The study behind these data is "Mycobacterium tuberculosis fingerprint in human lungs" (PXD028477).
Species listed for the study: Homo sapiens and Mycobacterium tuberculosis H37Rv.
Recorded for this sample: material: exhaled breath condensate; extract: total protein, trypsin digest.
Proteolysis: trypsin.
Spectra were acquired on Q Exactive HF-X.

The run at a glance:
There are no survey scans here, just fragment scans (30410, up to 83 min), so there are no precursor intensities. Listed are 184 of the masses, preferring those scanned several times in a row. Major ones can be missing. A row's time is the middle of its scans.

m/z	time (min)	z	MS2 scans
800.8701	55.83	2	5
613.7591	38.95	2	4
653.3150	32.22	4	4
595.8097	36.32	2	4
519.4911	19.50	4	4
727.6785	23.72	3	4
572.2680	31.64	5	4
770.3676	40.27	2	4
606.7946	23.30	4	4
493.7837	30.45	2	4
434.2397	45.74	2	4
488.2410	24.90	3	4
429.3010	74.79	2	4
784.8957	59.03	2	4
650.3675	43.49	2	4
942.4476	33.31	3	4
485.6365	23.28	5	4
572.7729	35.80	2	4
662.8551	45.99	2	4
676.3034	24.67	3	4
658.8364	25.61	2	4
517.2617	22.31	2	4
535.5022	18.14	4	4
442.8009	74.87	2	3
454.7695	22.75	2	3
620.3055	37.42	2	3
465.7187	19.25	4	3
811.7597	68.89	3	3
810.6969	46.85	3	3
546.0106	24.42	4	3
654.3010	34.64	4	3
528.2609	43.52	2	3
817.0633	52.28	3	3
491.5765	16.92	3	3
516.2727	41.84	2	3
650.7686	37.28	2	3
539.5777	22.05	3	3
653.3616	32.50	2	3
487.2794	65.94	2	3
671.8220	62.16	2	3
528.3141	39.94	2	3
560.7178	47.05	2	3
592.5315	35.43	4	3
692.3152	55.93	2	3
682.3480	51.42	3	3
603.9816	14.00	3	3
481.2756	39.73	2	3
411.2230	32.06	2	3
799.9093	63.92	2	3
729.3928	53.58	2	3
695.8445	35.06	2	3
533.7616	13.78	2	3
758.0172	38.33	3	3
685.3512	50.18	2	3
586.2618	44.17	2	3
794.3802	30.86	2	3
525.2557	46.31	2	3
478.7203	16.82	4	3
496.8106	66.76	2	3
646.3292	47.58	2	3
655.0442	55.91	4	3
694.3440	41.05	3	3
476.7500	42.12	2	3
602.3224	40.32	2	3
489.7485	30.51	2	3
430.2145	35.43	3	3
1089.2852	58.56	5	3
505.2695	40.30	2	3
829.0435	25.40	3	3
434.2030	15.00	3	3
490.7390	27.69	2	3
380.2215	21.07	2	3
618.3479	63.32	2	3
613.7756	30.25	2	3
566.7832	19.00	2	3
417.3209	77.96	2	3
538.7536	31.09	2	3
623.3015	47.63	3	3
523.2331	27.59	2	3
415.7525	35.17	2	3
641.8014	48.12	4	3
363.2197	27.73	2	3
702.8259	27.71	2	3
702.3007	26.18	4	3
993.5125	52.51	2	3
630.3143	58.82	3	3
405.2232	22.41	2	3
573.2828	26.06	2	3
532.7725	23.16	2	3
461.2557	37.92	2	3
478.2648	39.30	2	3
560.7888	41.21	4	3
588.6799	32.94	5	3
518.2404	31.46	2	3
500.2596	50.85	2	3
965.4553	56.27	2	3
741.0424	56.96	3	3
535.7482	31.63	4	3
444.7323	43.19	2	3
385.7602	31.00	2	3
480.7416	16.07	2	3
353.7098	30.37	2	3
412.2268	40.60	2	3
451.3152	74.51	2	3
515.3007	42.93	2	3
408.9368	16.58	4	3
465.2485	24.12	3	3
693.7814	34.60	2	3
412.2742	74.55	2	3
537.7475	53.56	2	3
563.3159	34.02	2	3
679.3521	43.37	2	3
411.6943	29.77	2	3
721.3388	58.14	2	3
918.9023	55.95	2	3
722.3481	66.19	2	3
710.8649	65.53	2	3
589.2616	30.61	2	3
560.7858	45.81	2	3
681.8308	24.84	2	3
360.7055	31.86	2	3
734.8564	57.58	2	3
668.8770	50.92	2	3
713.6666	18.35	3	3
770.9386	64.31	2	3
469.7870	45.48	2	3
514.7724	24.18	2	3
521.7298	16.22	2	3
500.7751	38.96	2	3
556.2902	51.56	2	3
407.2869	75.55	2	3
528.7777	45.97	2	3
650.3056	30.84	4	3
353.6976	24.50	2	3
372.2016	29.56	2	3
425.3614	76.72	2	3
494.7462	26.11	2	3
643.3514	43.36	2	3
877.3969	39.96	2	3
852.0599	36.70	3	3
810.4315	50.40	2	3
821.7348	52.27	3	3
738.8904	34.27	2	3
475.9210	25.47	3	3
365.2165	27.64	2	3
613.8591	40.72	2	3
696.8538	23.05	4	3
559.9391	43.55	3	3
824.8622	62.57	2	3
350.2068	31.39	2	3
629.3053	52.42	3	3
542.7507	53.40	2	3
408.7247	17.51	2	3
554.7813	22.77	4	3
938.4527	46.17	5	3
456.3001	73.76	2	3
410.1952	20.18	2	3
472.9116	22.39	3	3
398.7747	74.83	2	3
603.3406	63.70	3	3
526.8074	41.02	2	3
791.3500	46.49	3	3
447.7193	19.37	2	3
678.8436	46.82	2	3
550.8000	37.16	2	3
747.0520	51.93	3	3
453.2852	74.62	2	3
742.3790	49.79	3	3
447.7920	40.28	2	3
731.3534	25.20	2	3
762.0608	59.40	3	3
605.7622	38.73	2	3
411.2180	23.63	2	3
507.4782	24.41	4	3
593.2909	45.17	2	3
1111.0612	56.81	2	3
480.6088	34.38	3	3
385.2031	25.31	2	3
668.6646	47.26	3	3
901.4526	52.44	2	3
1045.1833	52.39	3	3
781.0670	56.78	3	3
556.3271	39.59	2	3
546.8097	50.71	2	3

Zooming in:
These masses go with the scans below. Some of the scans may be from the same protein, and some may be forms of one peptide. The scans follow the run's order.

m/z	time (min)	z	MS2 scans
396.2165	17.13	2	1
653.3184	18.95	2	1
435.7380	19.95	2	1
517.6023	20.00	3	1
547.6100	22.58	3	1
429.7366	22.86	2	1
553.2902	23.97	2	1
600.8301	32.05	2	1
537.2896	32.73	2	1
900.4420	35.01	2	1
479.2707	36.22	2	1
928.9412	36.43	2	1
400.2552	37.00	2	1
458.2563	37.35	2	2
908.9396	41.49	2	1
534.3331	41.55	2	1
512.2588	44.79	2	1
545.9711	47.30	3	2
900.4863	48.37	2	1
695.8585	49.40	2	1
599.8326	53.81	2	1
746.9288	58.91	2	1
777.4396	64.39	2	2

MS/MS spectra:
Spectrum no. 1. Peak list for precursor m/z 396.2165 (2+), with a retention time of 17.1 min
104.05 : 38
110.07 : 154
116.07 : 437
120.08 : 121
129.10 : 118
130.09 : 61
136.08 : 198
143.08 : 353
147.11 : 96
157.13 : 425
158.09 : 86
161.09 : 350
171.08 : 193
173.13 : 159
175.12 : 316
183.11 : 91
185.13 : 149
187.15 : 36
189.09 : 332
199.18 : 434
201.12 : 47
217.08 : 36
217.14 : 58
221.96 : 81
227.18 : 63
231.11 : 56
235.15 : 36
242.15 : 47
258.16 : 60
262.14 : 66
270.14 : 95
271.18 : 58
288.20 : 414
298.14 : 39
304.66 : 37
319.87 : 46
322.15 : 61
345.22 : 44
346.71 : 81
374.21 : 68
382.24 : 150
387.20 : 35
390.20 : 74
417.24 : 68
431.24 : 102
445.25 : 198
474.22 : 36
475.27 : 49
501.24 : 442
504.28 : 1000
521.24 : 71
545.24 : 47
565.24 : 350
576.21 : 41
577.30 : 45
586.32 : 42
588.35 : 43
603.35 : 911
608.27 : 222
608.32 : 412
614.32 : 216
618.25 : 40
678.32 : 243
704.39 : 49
First choice: STVSELR (confidence 0.99)
Fragment annotation: 158.09 (y1-NH3) | 161.09 (a2) | 171.08 (b2-H2O) | 175.12 (y1) | 189.09 (b2) | 270.14 (b3-H2O) | 271.18 (y2-NH3) | 288.20 (y2) | 417.24 (y3) | 504.28 (y4) | 586.32 (y5-NH3) | 603.35 (y5) | 704.39 (y6)

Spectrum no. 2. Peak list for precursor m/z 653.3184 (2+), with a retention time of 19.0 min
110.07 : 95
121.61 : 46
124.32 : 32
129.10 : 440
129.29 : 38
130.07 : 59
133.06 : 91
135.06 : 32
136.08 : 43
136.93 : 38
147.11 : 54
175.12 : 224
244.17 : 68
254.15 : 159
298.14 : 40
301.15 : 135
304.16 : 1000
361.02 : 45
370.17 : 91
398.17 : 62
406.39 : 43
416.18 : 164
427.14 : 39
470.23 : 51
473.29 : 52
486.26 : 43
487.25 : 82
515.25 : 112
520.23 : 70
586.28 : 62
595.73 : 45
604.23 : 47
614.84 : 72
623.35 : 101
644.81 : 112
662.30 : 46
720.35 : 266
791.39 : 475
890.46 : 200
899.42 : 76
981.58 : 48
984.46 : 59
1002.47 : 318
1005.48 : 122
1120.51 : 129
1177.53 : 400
First choice: KGDDVASITDER (confidence 0.99)
Fragment annotation: 175.12 (y1) | 301.15 (b3) | 304.16 (y2) | 398.17 (b4-H2O) | 416.18 (b4) | 487.25 (a5) | 515.25 (b5) | 520.23 (y4) | 586.28 (b6) | 644.81 (prec-NH3^2) | 720.35 (y6) | 791.39 (y7) | 890.46 (y8) | 984.46 (b10-H2O) | 1002.47 (b10) | 1005.48 (y9) | 1120.51 (y10) | 1177.53 (y11)

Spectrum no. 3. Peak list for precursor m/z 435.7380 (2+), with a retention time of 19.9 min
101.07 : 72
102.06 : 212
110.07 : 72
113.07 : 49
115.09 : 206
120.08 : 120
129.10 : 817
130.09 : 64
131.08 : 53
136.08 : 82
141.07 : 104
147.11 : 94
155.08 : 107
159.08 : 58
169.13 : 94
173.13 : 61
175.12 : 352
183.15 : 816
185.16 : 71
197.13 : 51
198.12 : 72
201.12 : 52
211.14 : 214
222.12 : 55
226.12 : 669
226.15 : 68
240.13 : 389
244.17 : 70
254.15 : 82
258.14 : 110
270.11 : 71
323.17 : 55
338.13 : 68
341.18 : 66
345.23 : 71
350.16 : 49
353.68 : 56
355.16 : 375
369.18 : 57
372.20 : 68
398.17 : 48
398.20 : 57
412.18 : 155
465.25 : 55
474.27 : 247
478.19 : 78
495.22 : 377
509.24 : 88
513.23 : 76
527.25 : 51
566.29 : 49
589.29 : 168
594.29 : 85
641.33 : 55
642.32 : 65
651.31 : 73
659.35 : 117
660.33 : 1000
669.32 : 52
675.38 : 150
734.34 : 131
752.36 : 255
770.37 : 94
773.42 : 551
First choice: PLADEVAR (confidence 0.99)
Fragment annotation: 102.06 (immonium E) | 175.12 (y1) | 183.15 (a2) | 211.14 (b2) | 345.23 (y3) | 474.27 (y4) | 589.29 (y5) | 642.32 (y6-H2O) | 660.33 (y6) | 773.42 (y7)

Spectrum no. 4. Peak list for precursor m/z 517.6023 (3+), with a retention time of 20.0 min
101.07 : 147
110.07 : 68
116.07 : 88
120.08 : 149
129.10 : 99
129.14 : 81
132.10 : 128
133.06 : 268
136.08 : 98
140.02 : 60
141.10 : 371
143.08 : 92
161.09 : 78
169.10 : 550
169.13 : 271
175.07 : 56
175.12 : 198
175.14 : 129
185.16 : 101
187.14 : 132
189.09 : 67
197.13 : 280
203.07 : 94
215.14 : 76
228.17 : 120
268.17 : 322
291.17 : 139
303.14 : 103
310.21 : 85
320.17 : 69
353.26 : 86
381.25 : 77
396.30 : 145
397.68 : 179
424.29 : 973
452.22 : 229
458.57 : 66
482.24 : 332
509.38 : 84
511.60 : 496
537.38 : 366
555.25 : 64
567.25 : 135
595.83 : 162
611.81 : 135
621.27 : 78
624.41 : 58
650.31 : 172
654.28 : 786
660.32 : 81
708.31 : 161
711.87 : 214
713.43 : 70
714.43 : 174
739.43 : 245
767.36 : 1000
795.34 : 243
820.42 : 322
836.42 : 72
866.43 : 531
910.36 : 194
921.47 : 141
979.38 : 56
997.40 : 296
First choice: unknown

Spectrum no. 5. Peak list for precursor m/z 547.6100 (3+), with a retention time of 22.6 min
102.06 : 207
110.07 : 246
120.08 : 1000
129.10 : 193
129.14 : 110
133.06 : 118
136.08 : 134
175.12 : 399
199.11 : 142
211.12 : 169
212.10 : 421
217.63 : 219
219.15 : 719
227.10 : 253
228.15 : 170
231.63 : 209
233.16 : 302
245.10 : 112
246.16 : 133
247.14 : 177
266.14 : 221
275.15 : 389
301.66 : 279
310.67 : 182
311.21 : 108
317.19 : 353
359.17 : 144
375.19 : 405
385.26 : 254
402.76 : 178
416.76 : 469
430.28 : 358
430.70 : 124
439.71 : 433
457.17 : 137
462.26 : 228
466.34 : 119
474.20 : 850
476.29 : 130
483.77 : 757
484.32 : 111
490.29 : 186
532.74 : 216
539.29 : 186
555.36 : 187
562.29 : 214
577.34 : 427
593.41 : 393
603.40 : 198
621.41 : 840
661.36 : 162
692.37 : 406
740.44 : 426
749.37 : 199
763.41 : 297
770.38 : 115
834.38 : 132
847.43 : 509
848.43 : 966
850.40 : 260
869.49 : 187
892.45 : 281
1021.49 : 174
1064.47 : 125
First choice: ARPHSAEEADFLAAR (confidence 0.99)
Fragment annotation: 102.06 (immonium E) | 110.07 (immonium H) | 120.08 (immonium F) | 175.12 (y1) | 211.12 (b2-NH3) | 228.15 (b2) | 231.63 (b4^2) | 246.16 (y2) | 266.14 (b5-H2O^2) | 275.15 (b5^2) | 301.66 (b6-H2O^2) | 310.67 (b6^2) | 317.19 (y3) | 375.19 (b7^2) | 430.28 (y4) | 430.70 (b8-H2O^2) | 439.71 (b8^2) | 462.26 (b4) | 532.74 (b10^2) | 577.34 (y5) | 692.37 (y6) | 749.37 (b7) | 763.41 (y7) | 892.45 (y8) | 1021.49 (y9) | 1064.47 (b10)

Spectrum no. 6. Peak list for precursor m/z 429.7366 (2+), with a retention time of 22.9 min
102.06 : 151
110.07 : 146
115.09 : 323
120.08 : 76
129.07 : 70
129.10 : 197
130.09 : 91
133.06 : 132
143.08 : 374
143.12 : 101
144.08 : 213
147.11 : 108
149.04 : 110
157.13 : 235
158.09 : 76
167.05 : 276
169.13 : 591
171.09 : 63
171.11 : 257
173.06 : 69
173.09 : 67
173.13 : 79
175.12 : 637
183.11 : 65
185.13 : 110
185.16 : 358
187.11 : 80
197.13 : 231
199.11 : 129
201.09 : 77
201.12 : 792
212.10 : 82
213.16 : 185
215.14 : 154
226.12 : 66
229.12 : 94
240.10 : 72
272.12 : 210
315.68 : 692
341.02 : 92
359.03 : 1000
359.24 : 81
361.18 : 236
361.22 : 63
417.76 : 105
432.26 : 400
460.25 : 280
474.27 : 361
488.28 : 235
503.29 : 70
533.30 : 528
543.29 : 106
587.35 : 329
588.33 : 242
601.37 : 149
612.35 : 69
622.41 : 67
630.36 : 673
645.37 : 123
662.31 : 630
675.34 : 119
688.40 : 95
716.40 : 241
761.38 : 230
First choice: AAELLADR (confidence 0.90)
Fragment annotation: 102.06 (immonium E) | 115.09 (a2) | 143.08 (b2) | 158.09 (y1-NH3) | 175.12 (y1) | 272.12 (b3) | 361.18 (y3) | 474.27 (y4) | 587.35 (y5) | 716.40 (y6)
Another precursor seems to contribute: DLPTAVSR, 2+, precursor 429.74. Ions: 229.12 (b2) | 361.22 (y3) | 432.26 (y4) | 533.30 (y5) | 630.36 (y6)

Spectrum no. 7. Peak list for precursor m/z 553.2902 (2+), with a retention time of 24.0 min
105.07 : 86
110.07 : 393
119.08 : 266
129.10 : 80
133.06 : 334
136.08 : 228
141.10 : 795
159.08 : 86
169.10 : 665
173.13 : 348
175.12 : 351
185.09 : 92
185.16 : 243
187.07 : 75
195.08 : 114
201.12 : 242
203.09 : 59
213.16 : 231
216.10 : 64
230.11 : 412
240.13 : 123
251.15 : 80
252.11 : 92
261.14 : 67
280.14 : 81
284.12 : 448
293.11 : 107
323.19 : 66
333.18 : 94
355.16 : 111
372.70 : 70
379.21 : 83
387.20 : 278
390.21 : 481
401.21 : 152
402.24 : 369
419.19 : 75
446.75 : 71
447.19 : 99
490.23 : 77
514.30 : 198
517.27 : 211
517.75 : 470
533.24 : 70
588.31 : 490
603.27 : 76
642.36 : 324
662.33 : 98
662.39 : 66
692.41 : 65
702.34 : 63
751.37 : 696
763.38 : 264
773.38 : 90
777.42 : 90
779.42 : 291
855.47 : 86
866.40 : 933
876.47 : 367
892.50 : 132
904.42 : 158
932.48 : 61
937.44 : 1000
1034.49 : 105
First choice: TQLTSEIADK (confidence 0.90)
Fragment annotation: 129.10 (y1-H2O) | 230.11 (b2) | 333.18 (y3) | 662.33 (y6) | 763.38 (y7) | 876.47 (y8)
Another precursor seems to contribute: APADYADLNR, 2+, precursor 553.27. Ions: 169.10 (b2) | 175.12 (y1) | 240.13 (b3) | 355.16 (b4) | 402.24 (y3) | 517.27 (y4) | 588.31 (y5) | 751.37 (y6) | 866.40 (y7) | 937.44 (y8) | 1034.49 (y9)

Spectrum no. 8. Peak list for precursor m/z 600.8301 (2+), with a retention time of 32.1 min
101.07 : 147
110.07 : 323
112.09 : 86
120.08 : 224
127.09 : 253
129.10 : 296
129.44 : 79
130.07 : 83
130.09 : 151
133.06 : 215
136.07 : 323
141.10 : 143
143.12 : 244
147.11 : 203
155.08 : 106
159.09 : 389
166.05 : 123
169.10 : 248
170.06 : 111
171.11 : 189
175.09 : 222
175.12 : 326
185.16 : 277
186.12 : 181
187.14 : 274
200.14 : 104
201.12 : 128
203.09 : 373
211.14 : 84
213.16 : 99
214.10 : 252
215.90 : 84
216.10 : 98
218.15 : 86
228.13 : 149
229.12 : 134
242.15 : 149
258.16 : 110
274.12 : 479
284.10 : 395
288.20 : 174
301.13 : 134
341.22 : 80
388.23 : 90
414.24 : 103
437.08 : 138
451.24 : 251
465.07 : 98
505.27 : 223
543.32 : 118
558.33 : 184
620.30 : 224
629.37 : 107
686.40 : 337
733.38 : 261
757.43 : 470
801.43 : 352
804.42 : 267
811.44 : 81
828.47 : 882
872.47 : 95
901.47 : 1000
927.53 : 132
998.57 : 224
First choice: AMAVAAQGLAAAR (confidence 0.99)
Fragment annotation: 101.07 (immonium Q) | 112.09 (immonium R-NH3) | 175.09 (a2) | 175.12 (y1) | 203.09 (b2) | 242.15 (int AVA) | 274.12 (b3) | 388.23 (y4) | 558.33 (y6) | 686.40 (y7) | 757.43 (y8) | 811.44 (y9-NH3) | 828.47 (y9) | 927.53 (y10) | 998.57 (y11)

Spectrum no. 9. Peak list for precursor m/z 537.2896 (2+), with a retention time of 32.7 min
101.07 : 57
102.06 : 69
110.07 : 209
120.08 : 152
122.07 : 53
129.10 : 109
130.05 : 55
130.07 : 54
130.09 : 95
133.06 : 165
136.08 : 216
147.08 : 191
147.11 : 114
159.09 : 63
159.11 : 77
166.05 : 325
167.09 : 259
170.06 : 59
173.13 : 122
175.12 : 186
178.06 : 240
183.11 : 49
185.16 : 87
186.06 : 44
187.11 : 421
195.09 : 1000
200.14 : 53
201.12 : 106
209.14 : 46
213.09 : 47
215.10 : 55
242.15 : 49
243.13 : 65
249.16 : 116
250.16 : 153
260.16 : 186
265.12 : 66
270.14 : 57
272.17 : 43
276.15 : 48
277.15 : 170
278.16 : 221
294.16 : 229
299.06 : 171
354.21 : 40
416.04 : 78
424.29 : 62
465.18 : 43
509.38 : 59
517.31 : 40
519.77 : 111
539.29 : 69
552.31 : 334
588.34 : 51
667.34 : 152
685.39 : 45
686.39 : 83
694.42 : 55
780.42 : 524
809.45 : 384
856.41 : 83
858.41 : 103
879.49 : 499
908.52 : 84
First choice: GHVLDYLTR (confidence 0.99)
Fragment annotation: 110.07 (immonium H) | 136.08 (immonium Y) | 167.09 (a2) | 175.12 (y1) | 195.09 (b2) | 276.15 (b3-H2O) | 294.16 (b3) | 552.31 (y4) | 667.34 (y5) | 780.42 (y6) | 879.49 (y7)

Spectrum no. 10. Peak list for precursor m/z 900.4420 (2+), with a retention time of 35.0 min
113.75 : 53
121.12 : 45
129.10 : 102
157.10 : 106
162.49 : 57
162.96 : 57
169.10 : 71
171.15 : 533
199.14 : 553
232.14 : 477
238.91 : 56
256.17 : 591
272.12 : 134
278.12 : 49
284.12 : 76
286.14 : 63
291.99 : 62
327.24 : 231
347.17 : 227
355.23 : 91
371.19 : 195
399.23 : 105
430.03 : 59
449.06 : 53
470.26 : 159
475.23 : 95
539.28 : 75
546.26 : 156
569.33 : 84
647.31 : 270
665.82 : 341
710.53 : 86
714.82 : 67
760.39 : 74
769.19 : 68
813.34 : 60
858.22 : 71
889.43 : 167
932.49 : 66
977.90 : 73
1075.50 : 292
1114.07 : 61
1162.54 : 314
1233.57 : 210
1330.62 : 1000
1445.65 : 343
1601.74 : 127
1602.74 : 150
First choice: VVGVDPASGEEITAQN[Deamidated]GR (confidence 0.99)
Fragment annotation: 129.10 (int VG-CO) | 157.10 (int VG) | 169.10 (int PA) | 171.15 (a2) | 199.14 (b2) | 232.14 (y2) | 256.17 (b3) | 272.12 (int GVD) | 284.12 (int DPA) | 327.24 (a4) | 347.17 (y3) | 355.23 (b4) | 371.19 (int VGVD) | 470.26 (b5) | 475.23 (y4) | 546.26 (y5) | 647.31 (y6) | 665.82 (y13^2) | 714.82 (y14-NH3^2) | 760.39 (y7) | 889.43 (y8) | 1075.50 (y10) | 1162.54 (y11) | 1233.57 (y12) | 1330.62 (y13) | 1445.65 (y14) | 1601.74 (y16) | 1602.74 (y16 M+1)

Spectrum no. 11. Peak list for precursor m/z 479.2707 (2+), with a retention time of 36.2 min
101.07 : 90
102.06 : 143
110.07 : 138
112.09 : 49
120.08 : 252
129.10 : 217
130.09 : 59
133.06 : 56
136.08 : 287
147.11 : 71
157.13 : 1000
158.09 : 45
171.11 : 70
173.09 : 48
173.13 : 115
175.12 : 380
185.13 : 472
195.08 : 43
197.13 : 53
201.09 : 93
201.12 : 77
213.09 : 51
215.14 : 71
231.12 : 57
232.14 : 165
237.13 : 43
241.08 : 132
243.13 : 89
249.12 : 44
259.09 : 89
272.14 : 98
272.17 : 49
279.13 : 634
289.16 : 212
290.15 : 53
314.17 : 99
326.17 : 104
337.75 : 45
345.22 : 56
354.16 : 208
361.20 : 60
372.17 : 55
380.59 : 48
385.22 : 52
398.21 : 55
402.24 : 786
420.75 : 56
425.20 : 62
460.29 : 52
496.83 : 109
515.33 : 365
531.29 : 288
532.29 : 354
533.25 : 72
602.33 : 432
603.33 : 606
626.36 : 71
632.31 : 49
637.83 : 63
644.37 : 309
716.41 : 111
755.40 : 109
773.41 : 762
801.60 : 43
First choice: ALEELGIGR (confidence 0.99)
Fragment annotation: 102.06 (immonium E) | 112.09 (immonium R-NH3) | 157.13 (a2) | 158.09 (y1-NH3) | 171.11 (int LG) | 175.12 (y1) | 185.13 (b2) | 215.14 (int LE-CO) | 232.14 (y2) | 241.08 (int EE-H2O) | 243.13 (int LE) | 259.09 (int EE) | 314.17 (b3) | 345.22 (y3) | 354.16 (int LEE-H2O) | 372.17 (int LEE) | 385.22 (y4-NH3) | 402.24 (y4) | 425.20 (b4-H2O) | 515.33 (y5) | 626.36 (y6-H2O) | 644.37 (y6) | 755.40 (y7-H2O) | 773.41 (y7)

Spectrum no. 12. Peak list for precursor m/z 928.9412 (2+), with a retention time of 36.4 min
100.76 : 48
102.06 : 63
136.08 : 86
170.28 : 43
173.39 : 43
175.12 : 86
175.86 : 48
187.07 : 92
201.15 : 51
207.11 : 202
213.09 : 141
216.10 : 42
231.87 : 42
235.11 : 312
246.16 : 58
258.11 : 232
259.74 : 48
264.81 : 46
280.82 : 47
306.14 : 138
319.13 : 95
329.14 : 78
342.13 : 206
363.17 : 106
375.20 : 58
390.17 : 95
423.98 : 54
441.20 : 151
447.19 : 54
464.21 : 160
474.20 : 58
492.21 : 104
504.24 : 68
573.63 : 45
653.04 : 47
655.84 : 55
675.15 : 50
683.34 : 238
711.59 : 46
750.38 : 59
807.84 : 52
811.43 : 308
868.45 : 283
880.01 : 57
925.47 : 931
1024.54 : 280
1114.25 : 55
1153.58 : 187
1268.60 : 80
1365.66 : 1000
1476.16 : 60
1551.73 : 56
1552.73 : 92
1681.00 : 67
First choice: AYAGEPDEVGGPPIEEAR (confidence 0.99)
Fragment annotation: 102.06 (immonium E) | 136.08 (immonium Y) | 175.12 (y1) | 187.07 (int GE) | 207.11 (a2) | 213.09 (int PD) | 235.11 (b2) | 246.16 (y2) | 258.11 (int AGE) | 306.14 (b3) | 342.13 (int EPD) | 363.17 (b4) | 375.20 (y3) | 441.20 (int PDEV) | 464.21 (a5) | 474.20 (b5-H2O) | 492.21 (b5) | 504.24 (y4) | 683.34 (y13^2) | 811.43 (y7) | 868.45 (y8) | 925.47 (y9) | 1024.54 (y10) | 1153.58 (y11) | 1268.60 (y12) | 1365.66 (y13) | 1551.73 (y15) | 1552.73 (y15 M+1)

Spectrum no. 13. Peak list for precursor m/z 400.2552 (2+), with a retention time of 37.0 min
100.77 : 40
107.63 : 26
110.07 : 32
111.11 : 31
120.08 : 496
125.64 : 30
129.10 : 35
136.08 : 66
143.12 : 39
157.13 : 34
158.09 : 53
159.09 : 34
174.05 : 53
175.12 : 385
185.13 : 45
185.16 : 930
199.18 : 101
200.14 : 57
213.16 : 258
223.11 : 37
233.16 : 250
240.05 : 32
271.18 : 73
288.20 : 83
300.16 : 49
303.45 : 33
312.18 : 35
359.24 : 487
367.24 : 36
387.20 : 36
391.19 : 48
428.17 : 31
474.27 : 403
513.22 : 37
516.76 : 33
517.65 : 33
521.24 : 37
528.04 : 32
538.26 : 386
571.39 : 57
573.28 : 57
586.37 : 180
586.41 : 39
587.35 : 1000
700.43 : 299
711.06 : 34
First choice: VLIDAIR (confidence 0.95)
Fragment annotation: 157.13 (int AI-CO) | 158.09 (y1-NH3) | 175.12 (y1) | 185.13 (int AI) | 185.16 (a2) | 213.16 (b2) | 271.18 (y2-NH3) | 288.20 (y2) | 300.16 (int IDA) | 359.24 (y3) | 474.27 (y4) | 587.35 (y5) | 700.43 (y6)

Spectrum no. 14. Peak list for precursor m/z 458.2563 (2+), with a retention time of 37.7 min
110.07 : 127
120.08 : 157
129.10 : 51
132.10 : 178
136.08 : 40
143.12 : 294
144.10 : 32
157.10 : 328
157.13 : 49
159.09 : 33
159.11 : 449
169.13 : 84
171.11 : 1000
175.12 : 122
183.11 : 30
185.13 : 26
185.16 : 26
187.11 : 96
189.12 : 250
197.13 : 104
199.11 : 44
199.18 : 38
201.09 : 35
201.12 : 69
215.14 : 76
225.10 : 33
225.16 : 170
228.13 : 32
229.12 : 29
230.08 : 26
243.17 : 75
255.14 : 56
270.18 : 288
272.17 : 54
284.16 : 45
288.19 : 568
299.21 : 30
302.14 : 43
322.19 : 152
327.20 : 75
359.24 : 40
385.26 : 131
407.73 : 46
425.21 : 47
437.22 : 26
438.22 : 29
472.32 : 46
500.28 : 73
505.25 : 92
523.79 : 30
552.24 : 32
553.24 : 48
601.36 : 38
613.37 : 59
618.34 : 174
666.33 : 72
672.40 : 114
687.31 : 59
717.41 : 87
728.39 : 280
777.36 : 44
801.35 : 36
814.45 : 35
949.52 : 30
First choice: SVDLDLPR as its M+1 isotope (confidence 0.85) / TPVLGSWR (confidence 0.10)
Different peptides fit this precursor.
Fragment annotation (top candidate): 159.11 (a2) | 175.12 (y1) | 187.11 (b2) | 255.14 (y2-NH3) | 272.17 (y2) | 302.14 (b3) | 385.26 (y3) | 500.28 (y4) | 613.37 (y5) | 728.39 (y6)

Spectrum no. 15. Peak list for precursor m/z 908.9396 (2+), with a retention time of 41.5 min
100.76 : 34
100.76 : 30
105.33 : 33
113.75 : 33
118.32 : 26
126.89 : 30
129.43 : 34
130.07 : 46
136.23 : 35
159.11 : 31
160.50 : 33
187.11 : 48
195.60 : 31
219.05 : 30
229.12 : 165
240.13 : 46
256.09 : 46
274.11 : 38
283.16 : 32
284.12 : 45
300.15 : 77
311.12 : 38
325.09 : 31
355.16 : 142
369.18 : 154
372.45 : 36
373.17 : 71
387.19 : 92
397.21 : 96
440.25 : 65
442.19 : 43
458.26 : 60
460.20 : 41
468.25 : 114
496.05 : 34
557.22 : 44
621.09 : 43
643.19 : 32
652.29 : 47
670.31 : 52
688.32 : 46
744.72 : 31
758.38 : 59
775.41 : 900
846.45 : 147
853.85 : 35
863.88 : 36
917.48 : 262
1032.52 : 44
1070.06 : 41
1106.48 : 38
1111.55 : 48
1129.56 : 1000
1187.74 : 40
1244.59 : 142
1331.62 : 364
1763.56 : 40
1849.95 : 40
First choice: LDASVSDPDAAPPTFSAR (confidence 0.99)
Fragment annotation: 159.11 (int SV-CO) | 187.11 (int SV) | 229.12 (b2) | 240.13 (int AAP) | 256.09 (int DAS-H2O) | 274.11 (int DAS) | 284.12 (int PDA) | 300.15 (b3) | 355.16 (int PDAA) | 369.18 (b4-H2O) | 373.17 (int DASV) | 387.19 (b4) | 468.25 (b5-H2O) | 670.31 (b7-H2O) | 688.32 (b7) | 758.38 (y7-NH3) | 775.41 (y7) | 846.45 (y8) | 917.48 (y9) | 1032.52 (y10) | 1111.55 (y11-H2O) | 1129.56 (y11) | 1244.59 (y12) | 1331.62 (y13)

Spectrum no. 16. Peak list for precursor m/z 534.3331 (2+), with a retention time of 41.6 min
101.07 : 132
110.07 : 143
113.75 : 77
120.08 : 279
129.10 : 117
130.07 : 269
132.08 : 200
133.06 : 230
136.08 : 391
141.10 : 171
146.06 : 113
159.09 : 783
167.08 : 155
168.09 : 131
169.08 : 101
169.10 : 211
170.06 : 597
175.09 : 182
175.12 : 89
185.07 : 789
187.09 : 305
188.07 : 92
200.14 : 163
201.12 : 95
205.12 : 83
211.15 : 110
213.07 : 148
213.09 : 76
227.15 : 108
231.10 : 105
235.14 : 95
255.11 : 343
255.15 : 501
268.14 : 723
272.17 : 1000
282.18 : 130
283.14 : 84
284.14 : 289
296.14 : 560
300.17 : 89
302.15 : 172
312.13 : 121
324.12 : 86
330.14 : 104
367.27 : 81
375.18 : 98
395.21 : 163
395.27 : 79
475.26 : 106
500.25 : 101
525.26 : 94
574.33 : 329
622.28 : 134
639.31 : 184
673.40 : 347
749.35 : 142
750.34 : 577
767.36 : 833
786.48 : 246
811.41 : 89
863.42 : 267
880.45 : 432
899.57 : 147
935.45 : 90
First choice: APLLVVTAAGR (confidence 0.90)
Fragment annotation: 141.10 (a2) | 169.10 (b2) | 175.12 (y1) | 282.18 (b3) | 367.27 (a4) | 395.27 (b4) | 475.26 (y5) | 574.33 (y6) | 673.40 (y7) | 786.48 (y8) | 899.57 (y9)

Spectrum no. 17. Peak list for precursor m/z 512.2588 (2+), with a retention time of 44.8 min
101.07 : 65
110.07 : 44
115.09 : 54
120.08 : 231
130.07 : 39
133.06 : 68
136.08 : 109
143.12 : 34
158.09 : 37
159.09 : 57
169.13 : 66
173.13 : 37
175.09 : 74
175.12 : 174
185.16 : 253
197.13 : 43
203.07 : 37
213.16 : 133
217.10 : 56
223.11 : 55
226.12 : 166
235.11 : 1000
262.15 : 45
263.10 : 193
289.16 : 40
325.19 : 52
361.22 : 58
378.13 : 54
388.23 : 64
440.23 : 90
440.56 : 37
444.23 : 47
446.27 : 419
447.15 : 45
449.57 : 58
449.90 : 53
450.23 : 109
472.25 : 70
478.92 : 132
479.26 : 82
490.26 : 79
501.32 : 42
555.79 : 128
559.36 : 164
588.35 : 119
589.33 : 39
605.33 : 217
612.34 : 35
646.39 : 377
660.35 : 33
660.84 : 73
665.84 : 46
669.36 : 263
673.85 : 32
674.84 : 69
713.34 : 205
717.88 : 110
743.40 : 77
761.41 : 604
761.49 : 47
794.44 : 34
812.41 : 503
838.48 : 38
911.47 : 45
First choice: DFDSLGTLR (confidence 0.90)
Fragment annotation: 120.08 (immonium F) | 158.09 (y1-NH3) | 175.12 (y1) | 203.07 (int DS) | 235.11 (a2) | 263.10 (b2) | 378.13 (b3) | 446.27 (y4) | 447.15 (b4-H2O) | 559.36 (y5) | 646.39 (y6) | 743.40 (y7-H2O) | 761.41 (y7)

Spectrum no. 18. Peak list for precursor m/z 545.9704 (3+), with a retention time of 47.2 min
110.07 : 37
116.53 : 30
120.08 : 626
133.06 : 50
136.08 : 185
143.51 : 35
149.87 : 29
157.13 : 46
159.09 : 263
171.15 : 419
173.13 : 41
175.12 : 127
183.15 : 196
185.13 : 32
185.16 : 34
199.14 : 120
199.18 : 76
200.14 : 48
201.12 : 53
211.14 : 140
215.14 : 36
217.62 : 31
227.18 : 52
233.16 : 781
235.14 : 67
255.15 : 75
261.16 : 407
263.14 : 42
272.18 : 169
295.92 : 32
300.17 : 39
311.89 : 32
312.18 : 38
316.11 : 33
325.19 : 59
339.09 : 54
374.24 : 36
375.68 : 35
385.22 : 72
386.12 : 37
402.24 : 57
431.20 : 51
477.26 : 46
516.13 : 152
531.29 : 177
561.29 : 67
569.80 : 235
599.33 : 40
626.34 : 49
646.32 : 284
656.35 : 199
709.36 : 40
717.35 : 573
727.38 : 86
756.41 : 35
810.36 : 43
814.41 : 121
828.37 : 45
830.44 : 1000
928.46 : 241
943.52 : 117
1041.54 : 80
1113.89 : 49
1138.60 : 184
First choice: VVWLPLNSAGSTVHR (confidence 0.99)
Fragment annotation: 110.07 (immonium H) | 159.09 (immonium W) | 171.15 (a2) | 175.12 (y1) | 199.14 (b2) | 300.17 (y5^2) | 312.18 (y2) | 325.19 (int PLN) | 385.22 (b3) | 561.29 (y11-NH3^2) | 569.80 (y11^2) | 599.33 (y5) | 626.34 (y12^2) | 656.35 (y6) | 727.38 (y7) | 814.41 (y8) | 928.46 (y9) | 1041.54 (y10) | 1138.60 (y11)

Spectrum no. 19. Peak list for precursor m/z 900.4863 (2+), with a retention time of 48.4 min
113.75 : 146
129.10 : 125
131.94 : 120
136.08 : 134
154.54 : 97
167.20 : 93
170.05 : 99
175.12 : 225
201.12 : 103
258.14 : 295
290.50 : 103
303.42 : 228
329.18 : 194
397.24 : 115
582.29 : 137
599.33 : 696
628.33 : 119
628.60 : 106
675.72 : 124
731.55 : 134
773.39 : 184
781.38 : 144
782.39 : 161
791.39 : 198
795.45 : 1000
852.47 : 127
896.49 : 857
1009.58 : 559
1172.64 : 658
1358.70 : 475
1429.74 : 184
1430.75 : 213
First choice: LSGLAGEYITPVPAQQR (confidence 0.99)
Fragment annotation: 136.08 (immonium Y) | 175.12 (y1) | 201.12 (b2) | 258.14 (b3) | 329.18 (int SGLA) | 582.29 (y5-NH3) | 599.33 (y5) | 628.33 (b7) | 773.39 (b8-H2O) | 791.39 (b8) | 795.45 (y7) | 896.49 (y8) | 1009.58 (y9) | 1172.64 (y10) | 1358.70 (y12) | 1429.74 (y13) | 1430.75 (y13 M+1)

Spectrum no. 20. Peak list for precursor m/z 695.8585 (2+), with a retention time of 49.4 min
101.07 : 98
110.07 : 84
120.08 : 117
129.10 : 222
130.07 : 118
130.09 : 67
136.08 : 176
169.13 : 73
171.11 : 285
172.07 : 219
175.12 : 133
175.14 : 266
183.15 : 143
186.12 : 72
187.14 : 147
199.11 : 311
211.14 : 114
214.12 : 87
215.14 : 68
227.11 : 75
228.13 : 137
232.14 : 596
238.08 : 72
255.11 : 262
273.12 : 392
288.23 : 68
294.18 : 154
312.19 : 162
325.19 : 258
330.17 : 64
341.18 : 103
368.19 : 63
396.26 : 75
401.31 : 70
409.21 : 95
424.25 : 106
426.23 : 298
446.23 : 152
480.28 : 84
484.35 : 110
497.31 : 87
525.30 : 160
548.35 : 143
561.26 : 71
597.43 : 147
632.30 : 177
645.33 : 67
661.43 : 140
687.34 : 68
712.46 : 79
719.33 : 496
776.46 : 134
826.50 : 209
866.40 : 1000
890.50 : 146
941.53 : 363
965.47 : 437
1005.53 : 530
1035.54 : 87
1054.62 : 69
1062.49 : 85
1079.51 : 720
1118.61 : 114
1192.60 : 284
First choice: TPLNVFSADVDGR (confidence 0.90)
Fragment annotation: 120.08 (immonium F) | 171.11 (a2) | 175.12 (y1) | 183.15 (int PL-CO) | 186.12 (int NV-CO) | 199.11 (b2) | 211.14 (int PL) | 214.12 (int NV) | 228.13 (int LN) | 232.14 (y2) | 294.18 (b3-H2O) | 312.19 (b3) | 325.19 (int PLN) | 409.21 (b4-NH3) | 424.25 (int PLNV) | 426.23 (b4) | 446.23 (y4) | 497.31 (a5) | 525.30 (b5) | 561.26 (y5) | 632.30 (y6) | 645.33 (y12^2) | 687.34 (prec-NH3^2) | 719.33 (y7) | 866.40 (y8) | 965.47 (y9) | 1062.49 (y10-NH3) | 1079.51 (y10) | 1192.60 (y11)

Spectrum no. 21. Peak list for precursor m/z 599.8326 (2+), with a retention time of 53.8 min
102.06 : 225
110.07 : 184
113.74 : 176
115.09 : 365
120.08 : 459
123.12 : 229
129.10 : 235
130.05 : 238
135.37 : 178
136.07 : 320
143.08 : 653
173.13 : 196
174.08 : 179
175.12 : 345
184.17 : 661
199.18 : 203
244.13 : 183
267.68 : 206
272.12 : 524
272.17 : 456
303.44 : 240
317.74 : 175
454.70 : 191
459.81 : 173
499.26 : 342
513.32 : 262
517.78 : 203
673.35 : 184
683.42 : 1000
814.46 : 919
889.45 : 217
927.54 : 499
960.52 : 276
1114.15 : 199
First choice: AAELMGIQIPR (confidence 0.99)
Fragment annotation: 102.06 (immonium E) | 115.09 (a2) | 143.08 (b2) | 175.12 (y1) | 244.13 (a3) | 272.12 (b3) | 272.17 (y2) | 513.32 (y4) | 683.42 (y6) | 814.46 (y7) | 927.54 (y8)

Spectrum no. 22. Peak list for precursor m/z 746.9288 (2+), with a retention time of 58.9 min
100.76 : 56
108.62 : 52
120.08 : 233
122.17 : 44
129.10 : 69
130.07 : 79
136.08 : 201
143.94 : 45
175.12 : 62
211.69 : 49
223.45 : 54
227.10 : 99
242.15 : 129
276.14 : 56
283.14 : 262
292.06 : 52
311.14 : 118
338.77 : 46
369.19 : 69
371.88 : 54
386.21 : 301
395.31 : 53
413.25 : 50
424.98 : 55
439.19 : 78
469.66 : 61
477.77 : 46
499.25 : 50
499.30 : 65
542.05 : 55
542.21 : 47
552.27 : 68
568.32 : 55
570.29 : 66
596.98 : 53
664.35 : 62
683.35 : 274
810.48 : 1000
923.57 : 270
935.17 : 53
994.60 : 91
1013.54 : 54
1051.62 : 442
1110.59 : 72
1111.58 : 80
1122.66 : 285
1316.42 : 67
First choice: GALEAGALPTLLPGGR (confidence 0.99)
Fragment annotation: 175.12 (y1) | 242.15 (b3) | 369.19 (y4-NH3) | 386.21 (y4) | 499.25 (b6) | 499.30 (y5) | 552.27 (b7-H2O) | 570.29 (b7) | 810.48 (y8) | 923.57 (y9) | 994.60 (y10) | 1051.62 (y11) | 1122.66 (y12)

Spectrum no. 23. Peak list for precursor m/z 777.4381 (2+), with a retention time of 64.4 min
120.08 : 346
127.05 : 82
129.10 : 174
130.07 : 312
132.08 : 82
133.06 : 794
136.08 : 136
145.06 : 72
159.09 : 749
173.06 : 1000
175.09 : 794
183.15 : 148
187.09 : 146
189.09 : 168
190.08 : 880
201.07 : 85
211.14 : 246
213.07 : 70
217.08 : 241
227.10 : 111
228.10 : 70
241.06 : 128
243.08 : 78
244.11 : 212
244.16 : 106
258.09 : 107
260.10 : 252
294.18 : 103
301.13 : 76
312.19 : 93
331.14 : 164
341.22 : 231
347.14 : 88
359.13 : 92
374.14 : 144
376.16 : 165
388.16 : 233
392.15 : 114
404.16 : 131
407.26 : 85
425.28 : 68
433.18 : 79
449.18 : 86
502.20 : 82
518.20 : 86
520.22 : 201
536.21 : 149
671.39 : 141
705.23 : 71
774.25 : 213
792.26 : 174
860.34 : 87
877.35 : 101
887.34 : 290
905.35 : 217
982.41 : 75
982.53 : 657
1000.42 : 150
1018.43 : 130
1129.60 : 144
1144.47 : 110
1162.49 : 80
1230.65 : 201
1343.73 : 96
First choice: LPITFPVDLGQTPR (confidence 0.90)
Fragment annotation: 120.08 (immonium F) | 183.15 (a2) | 211.14 (b2) | 407.26 (b4-H2O) | 425.28 (b4) | 671.39 (y6) | 982.53 (y9) | 1129.60 (y10) | 1230.65 (y11) | 1343.73 (y12)

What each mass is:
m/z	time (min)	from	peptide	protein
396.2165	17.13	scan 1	STVSELR	topA (or a close relative)
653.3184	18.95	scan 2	KGDDVASITDER	topA
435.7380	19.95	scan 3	PLADEVAR	nuoG
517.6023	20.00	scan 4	unassigned	-
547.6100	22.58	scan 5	ARPHSAEEADFLAAR	nuoG
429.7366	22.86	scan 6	AAELLADR	topA
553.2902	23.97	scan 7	TQLTSEIADK	nuoG
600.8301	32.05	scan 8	AMAVAAQGLAAAR	nuoG
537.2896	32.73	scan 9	GHVLDYLTR	Rv0830
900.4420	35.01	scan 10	VVGVDPASGEEITAQN[Deamidated]GR	topA
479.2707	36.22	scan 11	ALEELGIGR	topA
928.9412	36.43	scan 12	AYAGEPDEVGGPPIEEAR	Rv2305
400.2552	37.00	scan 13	VLIDAIR	glgC (or a close relative)
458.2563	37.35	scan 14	SVDLDLPR as its M+1 isotope	-
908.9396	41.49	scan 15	LDASVSDPDAAPPTFSAR	topA
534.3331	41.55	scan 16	APLLVVTAAGR	embC
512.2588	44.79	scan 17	DFDSLGTLR	topA
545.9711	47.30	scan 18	VVWLPLNSAGSTVHR	nuoG
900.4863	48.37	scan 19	LSGLAGEYITPVPAQQR	glgC
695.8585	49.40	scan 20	TPLNVFSADVDGR	Conserved protein (O06389)
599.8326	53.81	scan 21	AAELMGIQIPR	nuoG
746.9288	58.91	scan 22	GALEAGALPTLLPGGR	nuoG
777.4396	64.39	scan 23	LPITFPVDLGQTPR	bglS

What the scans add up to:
- Scans 1, 2, 6, 10, 11, 15 and 17: 7 peptides of DNA topoisomerase 1 (topA, P9WG49). These scans cover residues 91-97, 225-242, 256-264, 525-533, 789-806 and 889-908 of its 934 residues. 1 of the peptides could also come from a close relative.
- Scans 3, 5, 7, 8, 18, 21 and 22: 7 peptides of NADH-quinone oxidoreductase subunit G (nuoG, P9WIV9). These scans cover residues 37-47, 89-98, 314-326, 362-376, 511-534 and 776-790 of its 806 residues.
- Scans 13 and 19: 2 peptides of Glucose-1-phosphate adenylyltransferase (glgC, P9WN43). These scans cover residues 77-93 and 207-213 of its 404 residues. 1 of the peptides could also come from a close relative.